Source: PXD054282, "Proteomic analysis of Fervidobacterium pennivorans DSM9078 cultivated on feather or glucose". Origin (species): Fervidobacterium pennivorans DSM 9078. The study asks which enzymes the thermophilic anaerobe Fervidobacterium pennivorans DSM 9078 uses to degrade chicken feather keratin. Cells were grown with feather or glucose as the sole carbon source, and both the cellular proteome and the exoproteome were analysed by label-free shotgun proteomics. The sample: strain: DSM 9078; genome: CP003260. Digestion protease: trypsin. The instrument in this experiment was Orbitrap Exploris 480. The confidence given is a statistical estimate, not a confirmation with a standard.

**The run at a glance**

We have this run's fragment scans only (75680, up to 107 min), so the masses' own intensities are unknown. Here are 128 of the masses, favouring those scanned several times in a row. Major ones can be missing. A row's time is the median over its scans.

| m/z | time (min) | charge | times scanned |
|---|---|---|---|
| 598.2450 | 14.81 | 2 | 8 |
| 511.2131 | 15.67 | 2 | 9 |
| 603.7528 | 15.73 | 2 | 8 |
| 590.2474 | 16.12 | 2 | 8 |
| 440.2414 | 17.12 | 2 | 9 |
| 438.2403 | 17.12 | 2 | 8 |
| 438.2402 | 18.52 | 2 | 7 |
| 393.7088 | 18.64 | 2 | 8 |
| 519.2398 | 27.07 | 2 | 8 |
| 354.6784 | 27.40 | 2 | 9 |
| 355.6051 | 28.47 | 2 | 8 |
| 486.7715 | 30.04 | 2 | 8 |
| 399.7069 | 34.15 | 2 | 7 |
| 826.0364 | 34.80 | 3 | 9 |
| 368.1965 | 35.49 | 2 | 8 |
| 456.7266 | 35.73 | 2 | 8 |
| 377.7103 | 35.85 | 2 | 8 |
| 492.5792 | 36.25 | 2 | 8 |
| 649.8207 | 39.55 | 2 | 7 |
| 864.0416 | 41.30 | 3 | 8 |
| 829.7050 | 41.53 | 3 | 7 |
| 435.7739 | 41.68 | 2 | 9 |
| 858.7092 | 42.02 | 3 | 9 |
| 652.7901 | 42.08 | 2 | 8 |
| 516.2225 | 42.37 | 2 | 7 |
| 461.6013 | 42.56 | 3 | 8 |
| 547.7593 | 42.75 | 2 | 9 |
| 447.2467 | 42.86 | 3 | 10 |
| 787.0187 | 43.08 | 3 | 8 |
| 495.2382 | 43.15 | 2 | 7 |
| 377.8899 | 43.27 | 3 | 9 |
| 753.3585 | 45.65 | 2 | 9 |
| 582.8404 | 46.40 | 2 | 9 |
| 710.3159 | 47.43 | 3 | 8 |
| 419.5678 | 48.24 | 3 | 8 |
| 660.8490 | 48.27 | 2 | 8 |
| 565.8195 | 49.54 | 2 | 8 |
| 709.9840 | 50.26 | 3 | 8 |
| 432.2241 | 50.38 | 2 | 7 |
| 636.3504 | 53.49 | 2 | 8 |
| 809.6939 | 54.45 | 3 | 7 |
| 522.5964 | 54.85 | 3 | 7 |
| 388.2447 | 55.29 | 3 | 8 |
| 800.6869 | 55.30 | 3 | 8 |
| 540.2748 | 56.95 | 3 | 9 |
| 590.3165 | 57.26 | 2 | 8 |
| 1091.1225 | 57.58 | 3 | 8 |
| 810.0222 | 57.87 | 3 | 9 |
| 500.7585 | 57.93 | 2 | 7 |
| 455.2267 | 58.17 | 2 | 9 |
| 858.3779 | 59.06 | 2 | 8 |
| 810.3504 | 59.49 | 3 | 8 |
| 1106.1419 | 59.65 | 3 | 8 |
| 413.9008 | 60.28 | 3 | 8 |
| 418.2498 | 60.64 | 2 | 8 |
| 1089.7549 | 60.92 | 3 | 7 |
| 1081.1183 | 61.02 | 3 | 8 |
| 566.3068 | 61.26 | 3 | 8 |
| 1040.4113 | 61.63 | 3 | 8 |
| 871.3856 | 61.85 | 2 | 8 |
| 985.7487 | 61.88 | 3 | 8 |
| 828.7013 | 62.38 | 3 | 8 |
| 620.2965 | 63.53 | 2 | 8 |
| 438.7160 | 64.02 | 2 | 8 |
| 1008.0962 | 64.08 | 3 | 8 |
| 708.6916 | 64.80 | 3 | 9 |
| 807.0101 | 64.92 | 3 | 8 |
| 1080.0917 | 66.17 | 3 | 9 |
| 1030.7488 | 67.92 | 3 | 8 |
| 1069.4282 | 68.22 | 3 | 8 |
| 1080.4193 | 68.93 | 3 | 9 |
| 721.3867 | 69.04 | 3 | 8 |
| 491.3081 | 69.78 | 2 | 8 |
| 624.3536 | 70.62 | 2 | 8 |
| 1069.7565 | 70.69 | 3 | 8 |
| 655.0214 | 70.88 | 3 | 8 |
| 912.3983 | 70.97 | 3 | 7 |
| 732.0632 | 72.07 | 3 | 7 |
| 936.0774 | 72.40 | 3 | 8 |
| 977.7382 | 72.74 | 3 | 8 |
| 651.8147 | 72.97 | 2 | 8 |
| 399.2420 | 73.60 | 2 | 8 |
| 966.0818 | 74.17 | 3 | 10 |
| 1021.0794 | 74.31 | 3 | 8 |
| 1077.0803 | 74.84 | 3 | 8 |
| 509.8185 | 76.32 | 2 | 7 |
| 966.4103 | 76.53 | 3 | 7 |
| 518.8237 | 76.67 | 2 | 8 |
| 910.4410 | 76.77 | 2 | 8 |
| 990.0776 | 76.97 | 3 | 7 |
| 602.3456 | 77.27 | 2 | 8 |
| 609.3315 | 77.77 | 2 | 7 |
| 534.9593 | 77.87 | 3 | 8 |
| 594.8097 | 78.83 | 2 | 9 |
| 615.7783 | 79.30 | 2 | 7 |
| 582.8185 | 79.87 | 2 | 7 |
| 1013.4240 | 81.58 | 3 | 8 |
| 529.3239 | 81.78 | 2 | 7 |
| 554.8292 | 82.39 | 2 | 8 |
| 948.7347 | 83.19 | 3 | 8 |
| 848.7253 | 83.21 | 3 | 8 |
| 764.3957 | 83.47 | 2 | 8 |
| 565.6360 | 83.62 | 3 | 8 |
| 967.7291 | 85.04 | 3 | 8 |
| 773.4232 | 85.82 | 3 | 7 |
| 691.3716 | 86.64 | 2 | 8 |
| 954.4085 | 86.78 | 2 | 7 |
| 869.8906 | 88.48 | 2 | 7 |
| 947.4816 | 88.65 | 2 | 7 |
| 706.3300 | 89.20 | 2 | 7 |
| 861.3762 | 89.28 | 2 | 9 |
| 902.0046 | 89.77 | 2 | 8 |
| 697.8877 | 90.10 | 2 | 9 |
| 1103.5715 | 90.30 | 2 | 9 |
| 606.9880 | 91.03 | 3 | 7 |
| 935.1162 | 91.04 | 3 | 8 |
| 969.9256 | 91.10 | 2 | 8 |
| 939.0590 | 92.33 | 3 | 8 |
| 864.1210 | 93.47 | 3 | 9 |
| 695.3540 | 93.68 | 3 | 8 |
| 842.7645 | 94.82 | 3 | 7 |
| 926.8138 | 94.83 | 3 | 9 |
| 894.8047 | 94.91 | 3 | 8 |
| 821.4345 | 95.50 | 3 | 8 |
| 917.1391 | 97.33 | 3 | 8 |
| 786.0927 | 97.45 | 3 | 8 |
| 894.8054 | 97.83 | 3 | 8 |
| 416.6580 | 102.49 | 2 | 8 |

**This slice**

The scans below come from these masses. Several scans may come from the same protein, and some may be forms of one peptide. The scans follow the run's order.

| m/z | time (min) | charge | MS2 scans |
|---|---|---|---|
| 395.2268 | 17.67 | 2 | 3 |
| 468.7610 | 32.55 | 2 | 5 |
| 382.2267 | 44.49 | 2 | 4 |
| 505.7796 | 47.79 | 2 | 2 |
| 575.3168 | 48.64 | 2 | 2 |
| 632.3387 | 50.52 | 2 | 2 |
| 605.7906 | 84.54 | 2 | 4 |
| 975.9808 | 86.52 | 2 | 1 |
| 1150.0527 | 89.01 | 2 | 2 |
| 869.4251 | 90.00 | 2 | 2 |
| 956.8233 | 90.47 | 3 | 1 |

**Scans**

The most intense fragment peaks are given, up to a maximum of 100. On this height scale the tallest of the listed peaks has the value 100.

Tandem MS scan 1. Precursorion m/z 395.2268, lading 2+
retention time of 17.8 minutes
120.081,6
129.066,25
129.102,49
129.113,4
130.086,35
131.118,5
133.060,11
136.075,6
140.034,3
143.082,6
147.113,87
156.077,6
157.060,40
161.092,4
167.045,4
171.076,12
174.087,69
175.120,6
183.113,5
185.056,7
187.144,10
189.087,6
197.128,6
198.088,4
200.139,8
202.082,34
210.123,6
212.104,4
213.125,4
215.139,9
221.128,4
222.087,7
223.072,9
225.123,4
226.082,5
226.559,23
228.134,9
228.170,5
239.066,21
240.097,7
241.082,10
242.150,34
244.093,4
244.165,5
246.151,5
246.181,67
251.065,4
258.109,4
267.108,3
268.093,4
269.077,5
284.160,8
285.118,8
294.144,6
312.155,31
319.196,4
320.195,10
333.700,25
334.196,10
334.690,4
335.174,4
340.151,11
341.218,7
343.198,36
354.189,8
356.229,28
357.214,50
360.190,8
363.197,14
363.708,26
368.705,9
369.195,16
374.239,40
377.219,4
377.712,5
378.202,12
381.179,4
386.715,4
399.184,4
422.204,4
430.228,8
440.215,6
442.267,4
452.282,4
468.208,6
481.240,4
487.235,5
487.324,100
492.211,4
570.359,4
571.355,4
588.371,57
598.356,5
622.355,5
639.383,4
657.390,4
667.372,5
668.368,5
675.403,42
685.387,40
Candidate: NSTLQVK
How sure: 99%
Fragment ions: 147.113 y1 +K; 246.181 y2 +V; 374.239 y3 +Q; 487.324 y4 +L; 244.165 y4²⁺; 588.371 y5 +T; 675.403 y6 +S; 202.082 b2 +NS; 129.102 y1-H2O; 130.086 y1-NH3; 228.170 y2-H2O; 356.229 y3-H2O; 357.214 y3-NH3; 570.359 y5-H2O; 657.390 y6-H2O; 185.056 b2-NH3; 285.118 b3-H2O; 399.184 b4-NH3; 174.087 a2; 386.715 prec-NH3²⁺; 161.092 int(ST-CO); 171.076 int(ST-H2O); 187.144 int(TL-CO); 189.087 int(ST); 197.128 int(TL-H2O); 200.139 int(QV-CO); 215.139 int(TL); 228.134 int(QV); 242.150 int(LQ); 341.218 int(LQV); 343.198 int(TLQ); 430.228 int(STLQ); 442.267 int(TLQV)

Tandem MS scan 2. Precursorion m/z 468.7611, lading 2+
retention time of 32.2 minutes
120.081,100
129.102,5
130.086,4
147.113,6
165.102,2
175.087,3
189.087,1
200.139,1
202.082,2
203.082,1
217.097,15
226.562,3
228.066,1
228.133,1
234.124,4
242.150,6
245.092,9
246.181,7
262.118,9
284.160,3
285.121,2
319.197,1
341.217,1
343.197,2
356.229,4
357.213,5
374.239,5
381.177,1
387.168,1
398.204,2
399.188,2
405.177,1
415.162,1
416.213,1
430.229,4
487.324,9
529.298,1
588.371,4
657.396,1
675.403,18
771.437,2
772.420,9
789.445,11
Against scan 1, the neutral mass is about 147.07 Da heavier. Recurring here: that scan's y1, y2, y3, y4, y5 and y6.
Candidate: FNSTLQVK
How sure: 99%
Fragment ions: 147.113 y1 +K; 246.181 y2 +V; 374.239 y3 +Q; 487.324 y4 +L; 588.371 y5 +T; 675.403 y6 +S; 789.445 y7 +N; 262.118 b2 +FN; 129.102 y1-H2O; 130.086 y1-NH3; 356.229 y3-H2O; 357.213 y3-NH3; 657.396 y6-H2O; 771.437 y7-H2O; 772.420 y7-NH3; 245.092 b2-NH3; 234.124 a2; 189.087 int(ST); 200.139 int(QV-CO); 202.082 int(NS); 228.133 int(QV); 242.150 int(LQ); 341.217 int(LQV); 343.197 int(TLQ); 416.213 int(NSTL); 430.229 int(STLQ); 120.081 Imm-F

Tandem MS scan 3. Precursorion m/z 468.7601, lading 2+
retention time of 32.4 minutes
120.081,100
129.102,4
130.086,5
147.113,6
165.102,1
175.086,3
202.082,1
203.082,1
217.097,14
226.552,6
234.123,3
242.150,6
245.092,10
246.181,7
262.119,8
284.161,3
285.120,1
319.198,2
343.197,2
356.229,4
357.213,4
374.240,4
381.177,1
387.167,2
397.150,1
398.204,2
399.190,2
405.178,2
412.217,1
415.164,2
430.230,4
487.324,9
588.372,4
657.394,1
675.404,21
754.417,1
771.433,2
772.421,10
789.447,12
The same precursor as scan 2 and at about the same time. Shared peaks include scan 2's b2, y1, y2, y3, y4, y5, y6 and y7.
Candidate: FNSTLQVK
How sure: 99%
Fragment ions: 147.113 y1 +K; 246.181 y2 +V; 374.240 y3 +Q; 487.324 y4 +L; 588.372 y5 +T; 675.404 y6 +S; 789.447 y7 +N; 262.119 b2 +FN; 129.102 y1-H2O; 130.086 y1-NH3; 356.229 y3-H2O; 357.213 y3-NH3; 657.394 y6-H2O; 771.433 y7-H2O; 772.421 y7-NH3; 245.092 b2-NH3; 234.123 a2; 202.082 int(NS); 242.150 int(LQ); 343.197 int(TLQ); 430.230 int(STLQ); 120.081 Imm-F

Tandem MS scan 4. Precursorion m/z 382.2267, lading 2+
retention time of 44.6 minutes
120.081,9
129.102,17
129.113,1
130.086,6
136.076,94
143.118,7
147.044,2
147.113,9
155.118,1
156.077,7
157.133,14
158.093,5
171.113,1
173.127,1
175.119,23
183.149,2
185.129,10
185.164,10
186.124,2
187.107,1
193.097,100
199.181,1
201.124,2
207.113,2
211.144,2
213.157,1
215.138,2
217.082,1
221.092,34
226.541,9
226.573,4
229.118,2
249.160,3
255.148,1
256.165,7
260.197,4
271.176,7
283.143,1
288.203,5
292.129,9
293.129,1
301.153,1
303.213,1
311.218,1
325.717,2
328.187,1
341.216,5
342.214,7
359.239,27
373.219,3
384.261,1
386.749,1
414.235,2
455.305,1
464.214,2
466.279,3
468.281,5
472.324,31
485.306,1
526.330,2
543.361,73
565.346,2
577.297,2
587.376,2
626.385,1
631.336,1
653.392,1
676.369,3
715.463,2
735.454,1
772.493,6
Candidate: GYAIALR
How sure: 98%
Fragment ions: 175.119 y1 +R; 288.203 y2 +L; 359.239 y3 +A; 472.324 y4 +I; 543.361 y5 +A; 221.092 b2 +GY; 292.129 b3 +A; 158.093 y1-NH3; 271.176 y2-NH3; 342.214 y3-NH3; 526.330 y5-NH3; 193.097 a2; 373.219 prec-H2O²⁺; 157.133 int(AI-CO); 185.129 int(AI); 256.165 int(AIA); 129.113 Imm-R; 136.076 Imm-Y

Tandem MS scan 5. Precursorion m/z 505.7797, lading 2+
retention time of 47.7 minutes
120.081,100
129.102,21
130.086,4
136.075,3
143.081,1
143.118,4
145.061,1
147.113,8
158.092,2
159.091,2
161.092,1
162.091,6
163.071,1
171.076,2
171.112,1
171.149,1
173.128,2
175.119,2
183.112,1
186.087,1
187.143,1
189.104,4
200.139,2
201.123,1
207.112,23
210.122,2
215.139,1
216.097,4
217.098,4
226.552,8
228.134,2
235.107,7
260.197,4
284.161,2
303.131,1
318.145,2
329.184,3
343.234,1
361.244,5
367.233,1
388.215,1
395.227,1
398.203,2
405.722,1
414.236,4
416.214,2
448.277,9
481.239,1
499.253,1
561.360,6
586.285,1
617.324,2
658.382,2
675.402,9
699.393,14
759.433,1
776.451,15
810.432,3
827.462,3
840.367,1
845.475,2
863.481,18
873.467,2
Candidate: FSTNLSTLK
How sure: 99%
Fragment ions: 147.113 y1 +K; 260.197 y2 +L; 361.244 y3 +T; 448.277 y4 +S; 561.360 y5 +L; 675.402 y6 +N; 776.451 y7 +T; 863.481 y8 +S; 235.107 b2 +FS; 129.102 y1-H2O; 130.086 y1-NH3; 343.234 y3-H2O; 658.382 y6-NH3; 845.475 y8-H2O; 217.098 b2-H2O; 318.145 b3-H2O; 207.112 a2; 173.128 int(LS-CO); 183.112 int(LS-H2O); 187.143 int(TL-CO); 200.139 int(NL-CO); 201.123 int(LS); 215.139 int(TL); 216.097 int(TN); 228.134 int(NL); 303.131 int(STN); 329.184 int(TNL); 416.214 int(STNL); 120.081 Imm-F

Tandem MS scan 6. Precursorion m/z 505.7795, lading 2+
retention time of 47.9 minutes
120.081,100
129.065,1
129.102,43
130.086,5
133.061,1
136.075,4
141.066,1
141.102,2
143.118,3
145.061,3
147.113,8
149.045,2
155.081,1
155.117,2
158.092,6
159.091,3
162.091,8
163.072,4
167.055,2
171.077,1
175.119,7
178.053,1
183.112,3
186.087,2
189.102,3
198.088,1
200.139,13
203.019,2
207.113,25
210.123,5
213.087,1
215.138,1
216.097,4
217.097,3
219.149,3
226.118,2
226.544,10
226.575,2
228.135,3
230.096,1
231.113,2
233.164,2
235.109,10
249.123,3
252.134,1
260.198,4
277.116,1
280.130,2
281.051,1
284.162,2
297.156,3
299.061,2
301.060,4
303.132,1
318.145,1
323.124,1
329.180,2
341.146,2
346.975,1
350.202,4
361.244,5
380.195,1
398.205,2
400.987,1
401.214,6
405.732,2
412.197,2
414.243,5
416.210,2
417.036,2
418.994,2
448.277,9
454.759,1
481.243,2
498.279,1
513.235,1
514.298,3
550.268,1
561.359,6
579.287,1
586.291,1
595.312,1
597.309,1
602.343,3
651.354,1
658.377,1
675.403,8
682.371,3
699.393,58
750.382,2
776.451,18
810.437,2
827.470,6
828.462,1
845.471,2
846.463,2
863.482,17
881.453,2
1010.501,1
The same precursor as scan 5 and at about the same time. The peaks in common include that scan's y1, y2, y3, y4, y5, y6, y7 and y8.
Candidate: FSTNLSTLK
How sure: 99%
Fragment ions: 147.113 y1 +K; 260.198 y2 +L; 361.244 y3 +T; 448.277 y4 +S; 561.359 y5 +L; 675.403 y6 +N; 776.451 y7 +T; 863.482 y8 +S; 235.109 b2 +FS; 129.102 y1-H2O; 130.086 y1-NH3; 658.377 y6-NH3; 845.471 y8-H2O; 846.463 y8-NH3; 217.097 b2-H2O; 318.145 b3-H2O; 207.113 a2; 198.088 int(TN-H2O); 200.139 int(NL-CO); 215.138 int(TL); 216.097 int(TN); 228.135 int(NL); 303.132 int(STN); 329.180 int(TNL); 120.081 Imm-F

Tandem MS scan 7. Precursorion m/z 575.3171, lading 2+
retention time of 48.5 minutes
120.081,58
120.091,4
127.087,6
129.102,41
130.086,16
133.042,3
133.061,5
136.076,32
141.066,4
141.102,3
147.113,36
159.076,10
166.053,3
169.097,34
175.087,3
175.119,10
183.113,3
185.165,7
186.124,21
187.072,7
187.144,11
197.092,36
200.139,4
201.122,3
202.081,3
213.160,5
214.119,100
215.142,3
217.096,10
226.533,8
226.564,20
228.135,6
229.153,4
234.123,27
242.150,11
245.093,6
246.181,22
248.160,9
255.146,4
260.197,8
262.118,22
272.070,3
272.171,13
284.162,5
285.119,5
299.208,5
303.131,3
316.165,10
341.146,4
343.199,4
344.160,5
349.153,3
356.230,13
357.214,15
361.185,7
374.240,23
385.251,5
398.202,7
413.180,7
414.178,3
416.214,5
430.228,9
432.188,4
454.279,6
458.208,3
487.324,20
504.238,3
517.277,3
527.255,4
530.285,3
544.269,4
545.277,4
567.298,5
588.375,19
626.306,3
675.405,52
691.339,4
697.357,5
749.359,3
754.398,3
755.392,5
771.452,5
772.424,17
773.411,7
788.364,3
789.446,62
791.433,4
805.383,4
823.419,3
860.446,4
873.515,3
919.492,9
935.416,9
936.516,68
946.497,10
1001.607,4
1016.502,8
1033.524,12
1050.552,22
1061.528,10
Against scan 2, this peptide measures about 213.11 Da heavier. The peaks in common include that scan's y1, y2, y3, y4, y5, y6 and y7.
Candidate: VNFNSTLQVK
How sure: 99%
Fragment ions: 147.113 y1 +K; 246.181 y2 +V; 374.240 y3 +Q; 487.324 y4 +L; 588.375 y5 +T; 675.405 y6 +S; 789.446 y7 +N; 936.516 y8 +F; 1050.552 y9 +N; 214.119 b2 +VN; 361.185 b3 +F; 129.102 y1-H2O; 130.086 y1-NH3; 229.153 y2-NH3; 356.230 y3-H2O; 357.214 y3-NH3; 772.424 y7-NH3; 919.492 y8-NH3; 1033.524 y9-NH3; 197.092 b2-NH3; 344.160 b3-NH3; 458.208 b4-NH3; 186.124 a2; 200.139 int(QV-CO); 202.081 int(NS); 228.135 int(QV); 234.123 int(NF-CO); 242.150 int(LQ); 262.118 int(NF); 285.119 int(NST-H2O); 303.131 int(NST); 343.199 int(TLQ); 349.153 int(FNS); 416.214 int(NSTL); 430.228 int(STLQ); 120.081 Imm-F

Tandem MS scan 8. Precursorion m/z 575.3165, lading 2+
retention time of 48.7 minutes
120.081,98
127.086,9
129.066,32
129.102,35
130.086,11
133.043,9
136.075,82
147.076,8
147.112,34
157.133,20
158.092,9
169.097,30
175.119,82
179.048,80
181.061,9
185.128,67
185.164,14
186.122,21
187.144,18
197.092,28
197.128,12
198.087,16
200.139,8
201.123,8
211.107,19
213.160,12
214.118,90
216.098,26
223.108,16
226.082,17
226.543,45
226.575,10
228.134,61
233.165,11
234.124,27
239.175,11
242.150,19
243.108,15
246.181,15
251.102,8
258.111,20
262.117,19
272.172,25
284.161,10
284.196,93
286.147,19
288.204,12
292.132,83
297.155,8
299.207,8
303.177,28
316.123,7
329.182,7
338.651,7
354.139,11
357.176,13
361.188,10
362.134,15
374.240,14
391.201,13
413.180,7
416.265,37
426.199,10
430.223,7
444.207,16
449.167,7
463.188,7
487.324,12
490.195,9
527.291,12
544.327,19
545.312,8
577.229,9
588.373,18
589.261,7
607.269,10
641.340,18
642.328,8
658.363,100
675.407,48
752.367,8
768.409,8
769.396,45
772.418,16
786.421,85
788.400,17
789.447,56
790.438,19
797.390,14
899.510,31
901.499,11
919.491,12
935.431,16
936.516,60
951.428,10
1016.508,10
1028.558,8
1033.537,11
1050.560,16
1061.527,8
Same precursor as scan 7 and at about the same time. Shared peaks include that scan's y2, y3, y4, y5, y6, y7, y8 and y9.
Candidate: VNFNSTLQVK
How sure: 99%
Fragment ions: 147.112 y1 +K; 246.181 y2 +V; 374.240 y3 +Q; 487.324 y4 +L; 588.373 y5 +T; 675.407 y6 +S; 789.447 y7 +N; 936.516 y8 +F; 1050.560 y9 +N; 214.118 b2 +VN; 361.188 b3 +F; 129.102 y1-H2O; 130.086 y1-NH3; 772.418 y7-NH3; 919.491 y8-NH3; 1033.537 y9-NH3; 197.092 b2-NH3; 186.122 a2; 120.081 Imm-F

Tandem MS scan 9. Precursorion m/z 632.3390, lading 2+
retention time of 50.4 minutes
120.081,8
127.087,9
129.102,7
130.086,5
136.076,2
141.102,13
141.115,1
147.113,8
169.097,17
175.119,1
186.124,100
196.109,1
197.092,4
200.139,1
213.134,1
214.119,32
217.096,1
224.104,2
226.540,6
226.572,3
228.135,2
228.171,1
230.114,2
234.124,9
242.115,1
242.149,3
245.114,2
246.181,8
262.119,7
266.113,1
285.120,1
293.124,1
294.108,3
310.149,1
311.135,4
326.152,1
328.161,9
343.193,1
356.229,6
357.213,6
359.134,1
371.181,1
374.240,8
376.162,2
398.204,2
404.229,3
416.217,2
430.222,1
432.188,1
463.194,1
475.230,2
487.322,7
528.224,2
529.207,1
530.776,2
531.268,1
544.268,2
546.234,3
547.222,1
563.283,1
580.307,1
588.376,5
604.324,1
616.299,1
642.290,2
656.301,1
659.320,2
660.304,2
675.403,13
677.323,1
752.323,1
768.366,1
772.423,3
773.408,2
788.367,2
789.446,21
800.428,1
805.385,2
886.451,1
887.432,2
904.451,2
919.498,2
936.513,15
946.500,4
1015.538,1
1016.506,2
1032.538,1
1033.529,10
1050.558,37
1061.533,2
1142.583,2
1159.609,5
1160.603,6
Against scan 7, this peptide measures about 114.04 Da heavier. Recurring here: that scan's y2, y3, y4, y5, y6, y7, y8 and y9. Moved by the same mass: that scan's b2 to 328.161 (b3 here), b3 to 475.230 (b4 here).
Candidate: NVNFNSTLQVK
How sure: 99%
Fragment ions: 147.113 y1 +K; 246.181 y2 +V; 374.240 y3 +Q; 487.322 y4 +L; 588.376 y5 +T; 675.403 y6 +S; 789.446 y7 +N; 936.513 y8 +F; 1050.558 y9 +N; 214.119 b2 +NV; 328.161 b3 +N; 475.230 b4 +F; 129.102 y1-H2O; 130.086 y1-NH3; 228.171 y2-H2O; 356.229 y3-H2O; 357.213 y3-NH3; 772.423 y7-NH3; 1032.538 y9-H2O; 1033.529 y9-NH3; 196.109 b2-H2O; 197.092 b2-NH3; 310.149 b3-H2O; 311.135 b3-NH3; 186.124 a2; 200.139 int(QV-CO); 228.135 int(QV); 234.124 int(NF-CO); 242.149 int(LQ); 262.119 int(NF); 376.162 int(NFN); 416.217 int(NSTL); 463.194 int(NFNS); 120.081 Imm-F

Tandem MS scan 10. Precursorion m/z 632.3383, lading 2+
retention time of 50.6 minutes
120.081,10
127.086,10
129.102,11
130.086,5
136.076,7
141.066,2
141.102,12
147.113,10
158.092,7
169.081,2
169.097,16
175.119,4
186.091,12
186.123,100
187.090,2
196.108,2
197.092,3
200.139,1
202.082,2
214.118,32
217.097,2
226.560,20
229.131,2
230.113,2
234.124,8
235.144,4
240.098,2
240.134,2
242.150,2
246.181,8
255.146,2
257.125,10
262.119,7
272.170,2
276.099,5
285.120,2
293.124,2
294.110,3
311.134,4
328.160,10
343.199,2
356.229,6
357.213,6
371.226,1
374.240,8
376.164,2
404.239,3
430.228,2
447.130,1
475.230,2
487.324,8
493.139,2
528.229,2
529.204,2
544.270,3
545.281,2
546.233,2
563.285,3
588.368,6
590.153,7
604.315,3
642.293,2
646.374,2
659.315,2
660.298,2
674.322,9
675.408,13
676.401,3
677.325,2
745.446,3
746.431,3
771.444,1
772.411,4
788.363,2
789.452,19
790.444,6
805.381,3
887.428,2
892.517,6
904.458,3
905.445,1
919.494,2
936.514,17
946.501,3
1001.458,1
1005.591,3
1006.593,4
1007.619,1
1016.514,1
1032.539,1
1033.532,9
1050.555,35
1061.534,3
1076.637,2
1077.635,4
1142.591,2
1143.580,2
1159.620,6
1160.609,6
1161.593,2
Same precursor as scan 9 and at about the same time. Shared peaks include that scan's y2, y3, y4, y5, y6, y7, y8 and y9.
Candidate: NVNFNSTLQVK
How sure: 99%
Fragment ions: 147.113 y1 +K; 246.181 y2 +V; 374.240 y3 +Q; 487.324 y4 +L; 588.368 y5 +T; 675.408 y6 +S; 789.452 y7 +N; 936.514 y8 +F; 1050.555 y9 +N; 214.118 b2 +NV; 328.160 b3 +N; 475.230 b4 +F; 129.102 y1-H2O; 130.086 y1-NH3; 356.229 y3-H2O; 357.213 y3-NH3; 919.494 y8-NH3; 1032.539 y9-H2O; 1033.532 y9-NH3; 196.108 b2-H2O; 197.092 b2-NH3; 311.134 b3-NH3; 186.123 a2; 202.082 int(NS); 234.124 int(NF-CO); 242.150 int(LQ); 262.119 int(NF); 343.199 int(TLQ); 376.164 int(NFN); 430.228 int(STLQ); 120.081 Imm-F

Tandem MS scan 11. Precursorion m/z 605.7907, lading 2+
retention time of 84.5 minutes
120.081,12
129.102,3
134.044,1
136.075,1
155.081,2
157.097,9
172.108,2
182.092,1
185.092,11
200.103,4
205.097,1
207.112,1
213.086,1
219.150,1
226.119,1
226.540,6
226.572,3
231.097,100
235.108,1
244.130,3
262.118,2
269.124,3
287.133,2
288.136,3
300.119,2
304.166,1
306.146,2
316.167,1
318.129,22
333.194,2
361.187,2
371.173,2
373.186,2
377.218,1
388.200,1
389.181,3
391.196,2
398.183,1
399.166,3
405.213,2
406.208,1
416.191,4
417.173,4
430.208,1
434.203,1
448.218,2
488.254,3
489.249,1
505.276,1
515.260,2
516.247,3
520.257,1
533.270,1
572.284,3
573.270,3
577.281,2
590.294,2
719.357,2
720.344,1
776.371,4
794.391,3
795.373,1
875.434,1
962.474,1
Candidate: QASFVGFGVSPD
How sure: 99%
Fragment ions: 134.044 y1 +D; 231.097 y2 +P; 318.129 y3 +S; 200.103 b2 +QA; 287.133 b3 +S; 434.203 b4 +F; 533.270 b5 +V; 590.294 b6 +G; 794.391 b8 +FG; 213.086 y2-H2O; 300.119 y3-H2O; 182.092 b2-H2O; 269.124 b3-H2O; 416.191 b4-H2O; 417.173 b4-NH3; 515.260 b5-H2O; 516.247 b5-NH3; 572.284 b6-H2O; 573.270 b6-NH3; 719.357 b7-H2O; 776.371 b8-H2O; 875.434 b9-H2O; 962.474 b10-H2O; 172.108 a2; 406.208 a4; 505.276 a5; 129.102 int(VG-CO); 157.097 int(VG); 185.092 int(SP); 205.097 int(GF); 207.112 int(SF-CO); 226.119 int(GVS-H2O); 235.108 int(SF); 244.130 int(GVS); 262.118 int(GFG); 288.136 int(ASF-H2O); 304.166 int(FVG); 306.146 int(ASF); 361.187 int(VGFG); 391.196 int(SFVG); 405.213 int(ASFV); 120.081 Imm-F

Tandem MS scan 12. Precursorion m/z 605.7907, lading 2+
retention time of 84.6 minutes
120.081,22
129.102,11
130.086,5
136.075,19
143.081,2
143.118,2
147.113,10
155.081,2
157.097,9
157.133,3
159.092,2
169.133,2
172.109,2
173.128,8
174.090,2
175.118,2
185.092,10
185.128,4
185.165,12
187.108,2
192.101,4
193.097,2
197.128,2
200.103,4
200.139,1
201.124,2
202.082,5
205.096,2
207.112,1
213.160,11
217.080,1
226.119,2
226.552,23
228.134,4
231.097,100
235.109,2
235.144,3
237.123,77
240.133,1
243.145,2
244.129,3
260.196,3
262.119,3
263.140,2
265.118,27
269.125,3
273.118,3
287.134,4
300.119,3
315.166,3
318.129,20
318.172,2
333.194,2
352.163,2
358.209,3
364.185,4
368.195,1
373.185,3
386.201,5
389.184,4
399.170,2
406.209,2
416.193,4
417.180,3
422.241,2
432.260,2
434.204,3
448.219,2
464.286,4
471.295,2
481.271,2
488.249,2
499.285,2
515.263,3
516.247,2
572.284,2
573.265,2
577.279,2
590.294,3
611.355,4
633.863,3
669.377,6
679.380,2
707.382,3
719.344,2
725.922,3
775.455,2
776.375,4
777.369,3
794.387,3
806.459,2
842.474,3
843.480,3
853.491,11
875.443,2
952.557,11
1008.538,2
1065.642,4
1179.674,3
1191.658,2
The same precursor as scan 11 and at about the same time. Recurring here: that scan's b2, b3, b4, b6, b8, y2 and y3.
Candidate: QASFVGFGVSPD
How sure: 99%
Fragment ions: 231.097 y2 +PD; 318.129 y3 +S; 777.369 y8; 200.103 b2 +QA; 287.134 b3 +S; 434.204 b4 +F; 590.294 b6 +VG; 794.387 b8 +FG; 300.119 y3-H2O; 269.125 b3-H2O; 416.193 b4-H2O; 417.180 b4-NH3; 515.263 b5-H2O; 516.247 b5-NH3; 572.284 b6-H2O; 573.265 b6-NH3; 719.344 b7-H2O; 776.375 b8-H2O; 875.443 b9-H2O; 172.109 a2; 406.209 a4; 226.119 int(GVS-H2O); 244.129 int(GVS); 262.119 int(GFG); 120.081 Imm-F

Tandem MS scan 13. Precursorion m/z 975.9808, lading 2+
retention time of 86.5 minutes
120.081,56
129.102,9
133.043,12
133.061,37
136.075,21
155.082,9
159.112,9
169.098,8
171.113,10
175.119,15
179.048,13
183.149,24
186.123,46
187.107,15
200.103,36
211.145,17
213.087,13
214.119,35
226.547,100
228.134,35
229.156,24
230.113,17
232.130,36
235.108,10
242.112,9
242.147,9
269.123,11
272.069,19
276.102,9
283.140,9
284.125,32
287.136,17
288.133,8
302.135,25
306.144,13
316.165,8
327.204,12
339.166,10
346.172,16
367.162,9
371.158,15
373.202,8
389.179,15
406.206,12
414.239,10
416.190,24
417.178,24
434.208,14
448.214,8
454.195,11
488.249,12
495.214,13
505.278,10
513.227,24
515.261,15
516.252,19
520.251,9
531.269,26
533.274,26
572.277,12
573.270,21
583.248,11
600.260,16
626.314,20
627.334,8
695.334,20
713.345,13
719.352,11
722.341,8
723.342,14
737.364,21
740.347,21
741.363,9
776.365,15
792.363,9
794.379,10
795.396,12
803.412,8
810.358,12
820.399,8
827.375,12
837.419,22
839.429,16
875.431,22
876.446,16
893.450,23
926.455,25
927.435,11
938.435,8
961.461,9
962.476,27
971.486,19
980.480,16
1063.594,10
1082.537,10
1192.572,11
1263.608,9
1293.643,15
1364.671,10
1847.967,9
Against scan 11, this peptide measures about 740.38 Da heavier. Shared peaks include scan 11's b2, b3, b4, b5 and b8. Shifted by that mass: scan 11's y2 to 971.486 (y9 here).
Candidate: QASFVGFGVSPDATQLNVN
How sure: 99%
Fragment ions: 133.061 y1 +N; 232.130 y2 +V; 346.172 y3 +N; 971.486 y9; 200.103 b2 +QA; 287.136 b3 +S; 434.208 b4 +F; 533.274 b5 +V; 737.364 b7 +GF; 794.379 b8 +G; 893.450 b9 +V; 980.480 b10 +S; 1192.572 b12 +PD; 1263.608 b13 +A; 1364.671 b14 +T; 214.119 y2-H2O; 269.123 b3-H2O; 416.190 b4-H2O; 417.178 b4-NH3; 515.261 b5-H2O; 516.252 b5-NH3; 572.277 b6-H2O; 573.270 b6-NH3; 719.352 b7-H2O; 776.365 b8-H2O; 875.431 b9-H2O; 962.476 b10-H2O; 505.278 a5; 284.125 int(PDA); 288.133 int(ASF-H2O); 306.144 int(ASF); 327.204 int(LNV); 371.158 int(SPDA); 414.239 int(ATQL); 626.314 int(PDATQL); 120.081 Imm-F

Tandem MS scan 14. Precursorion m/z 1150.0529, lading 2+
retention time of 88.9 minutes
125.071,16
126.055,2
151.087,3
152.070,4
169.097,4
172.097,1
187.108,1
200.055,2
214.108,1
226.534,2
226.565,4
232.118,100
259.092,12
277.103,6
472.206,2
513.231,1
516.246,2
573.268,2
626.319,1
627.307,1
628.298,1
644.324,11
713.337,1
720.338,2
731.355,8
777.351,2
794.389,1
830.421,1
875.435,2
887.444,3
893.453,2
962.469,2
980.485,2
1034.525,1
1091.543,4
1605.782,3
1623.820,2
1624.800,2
Against scan 13, the neutral mass is about 348.14 Da heavier. Recurring here: that scan's b8, b9 and b10.
Candidate: QASFVGFGVSPDATQLNVNFNS
How sure: 60%
Could also be: another sequence or form 40%
Fragment ions: 794.389 b8; 893.453 b9 +V; 980.485 b10 +S; 1605.782 b16; 516.246 b5-NH3; 573.268 b6-NH3; 720.338 b7-NH3; 777.351 b8-NH3; 875.435 b9-H2O; 962.469 b10-H2O

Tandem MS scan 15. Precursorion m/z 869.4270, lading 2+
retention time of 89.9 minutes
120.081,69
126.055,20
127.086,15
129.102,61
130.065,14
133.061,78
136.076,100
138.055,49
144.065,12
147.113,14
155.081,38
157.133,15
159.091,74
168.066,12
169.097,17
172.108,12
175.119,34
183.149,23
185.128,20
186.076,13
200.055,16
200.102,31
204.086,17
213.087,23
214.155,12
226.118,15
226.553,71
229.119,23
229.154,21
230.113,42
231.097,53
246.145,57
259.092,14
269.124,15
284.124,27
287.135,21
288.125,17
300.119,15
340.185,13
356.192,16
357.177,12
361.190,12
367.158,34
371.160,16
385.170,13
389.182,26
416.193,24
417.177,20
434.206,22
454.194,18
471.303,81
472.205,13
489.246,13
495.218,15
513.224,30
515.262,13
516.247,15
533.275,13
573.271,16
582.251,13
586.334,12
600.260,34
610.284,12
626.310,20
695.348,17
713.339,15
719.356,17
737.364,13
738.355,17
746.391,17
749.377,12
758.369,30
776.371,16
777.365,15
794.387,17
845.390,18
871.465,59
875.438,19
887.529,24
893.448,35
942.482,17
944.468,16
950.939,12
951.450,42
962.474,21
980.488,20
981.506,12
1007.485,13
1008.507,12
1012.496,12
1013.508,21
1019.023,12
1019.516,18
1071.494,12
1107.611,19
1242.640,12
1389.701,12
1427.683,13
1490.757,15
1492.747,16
Against scan 13, this peptide measures about 213.11 Da lighter. Recurring here: scan 13's b3, b4, b5, b7, b8, b9, b10 and y1. Moved by the same mass: scan 13's y9 to 758.369 (y7 here).
Candidate: QASFVGFGVSPDATQLN
How sure: 99%
Fragment ions: 133.061 y1 +N; 246.145 y2 +L; 758.369 y7; 845.390 y8 +S; 944.468 y9 +V; 200.102 b2 +QA; 287.135 b3 +S; 434.206 b4 +F; 533.275 b5 +V; 737.364 b7 +GF; 794.387 b8 +G; 893.448 b9 +V; 980.488 b10 +S; 229.119 y2-NH3; 356.192 y3-H2O; 357.177 y3-NH3; 269.124 b3-H2O; 416.193 b4-H2O; 417.177 b4-NH3; 515.262 b5-H2O; 516.247 b5-NH3; 573.271 b6-NH3; 719.356 b7-H2O; 776.371 b8-H2O; 777.365 b8-NH3; 875.438 b9-H2O; 962.474 b10-H2O; 172.108 a2; 284.124 int(PDA); 300.119 int(SPD); 385.170 int(PDAT); 626.310 int(PDATQL); 120.081 Imm-F

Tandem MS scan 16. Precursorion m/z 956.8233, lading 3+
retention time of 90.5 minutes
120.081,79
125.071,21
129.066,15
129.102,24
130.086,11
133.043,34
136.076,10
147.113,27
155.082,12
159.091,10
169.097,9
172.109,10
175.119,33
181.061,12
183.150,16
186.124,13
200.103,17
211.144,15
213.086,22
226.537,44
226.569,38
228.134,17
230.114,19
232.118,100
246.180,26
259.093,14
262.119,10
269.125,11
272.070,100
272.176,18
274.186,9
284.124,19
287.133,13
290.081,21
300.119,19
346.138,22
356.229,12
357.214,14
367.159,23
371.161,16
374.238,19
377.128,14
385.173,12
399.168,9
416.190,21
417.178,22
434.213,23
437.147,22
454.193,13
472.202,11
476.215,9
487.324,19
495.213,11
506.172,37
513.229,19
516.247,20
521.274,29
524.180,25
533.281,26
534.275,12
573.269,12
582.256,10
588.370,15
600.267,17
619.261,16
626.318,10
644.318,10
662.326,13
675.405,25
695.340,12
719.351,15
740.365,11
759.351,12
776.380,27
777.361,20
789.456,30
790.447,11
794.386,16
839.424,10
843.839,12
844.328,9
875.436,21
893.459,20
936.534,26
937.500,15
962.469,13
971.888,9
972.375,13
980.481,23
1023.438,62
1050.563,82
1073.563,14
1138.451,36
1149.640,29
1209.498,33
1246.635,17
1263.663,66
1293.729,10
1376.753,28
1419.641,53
Against scan 13, this peptide measures about 917.50 Da heavier. The peaks in common include that scan's b2, b3, b5, b8, b9 and b10. Shifted by that mass: scan 13's y1 to 1050.563 (y9 here), y2 to 1149.640 (y10 here), y3 to 1263.663 (y11 here).
Candidate: QASFVGFGVSPDATQLNVNFNSTLQVK
How sure: 99%
Fragment ions: 147.113 y1 +K; 246.180 y2 +V; 374.238 y3 +Q; 487.324 y4 +L; 588.370 y5 +T; 675.405 y6 +S; 789.456 y7 +N; 1050.563 y9 +NF; 1149.640 y10 +V; 1263.663 y11 +N; 1376.753 y12 +L; 200.103 b2 +QA; 287.133 b3 +S; 533.281 b5 +FV; 794.386 b8 +GFG; 893.459 b9 +V; 980.481 b10 +S; 129.102 y1-H2O; 130.086 y1-NH3; 356.229 y3-H2O; 357.214 y3-NH3; 1246.635 y11-NH3; 269.125 b3-H2O; 416.190 b4-H2O; 417.178 b4-NH3; 516.247 b5-NH3; 573.269 b6-NH3; 719.351 b7-H2O; 776.380 b8-H2O; 777.361 b8-NH3; 875.436 b9-H2O; 962.469 b10-H2O; 172.109 a2; 262.119 int(GFG); 284.124 int(PDA); 300.119 int(SPD); 385.173 int(PDAT); 513.229 int(PDATQ); 626.318 int(PDATQL); 120.081 Imm-F

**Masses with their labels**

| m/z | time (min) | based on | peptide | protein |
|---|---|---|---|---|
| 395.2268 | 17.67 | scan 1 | NSTLQVK | fls |
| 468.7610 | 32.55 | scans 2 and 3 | FNSTLQVK | fls |
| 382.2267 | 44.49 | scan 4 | GYAIALR | fls |
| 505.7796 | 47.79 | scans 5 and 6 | FSTNLSTLK | fls |
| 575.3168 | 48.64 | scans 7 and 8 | VNFNSTLQVK | fls |
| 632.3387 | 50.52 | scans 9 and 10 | NVNFNSTLQVK | fls |
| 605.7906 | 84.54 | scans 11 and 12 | QASFVGFGVSPD | fls |
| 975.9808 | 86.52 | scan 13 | QASFVGFGVSPDATQLNVN | fls |
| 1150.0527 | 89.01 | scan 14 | QASFVGFGVSPDATQLNVNFNS (uncertain) | fls, if the peptide is right |
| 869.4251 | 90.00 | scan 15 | QASFVGFGVSPDATQLN | fls |
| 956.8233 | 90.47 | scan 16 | QASFVGFGVSPDATQLNVNFNSTLQVK | fls |

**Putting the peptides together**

- Scans 1, 2, 3, 4, 5, 6, 7, 8, 9, 10, 11, 12, 13, 15 and 16: 10 peptides of Fervidolysin (fls, Q93LQ6). These scans cover residues 551-557 and 563-598 of its 699 residues. Scan 14 may belong here too.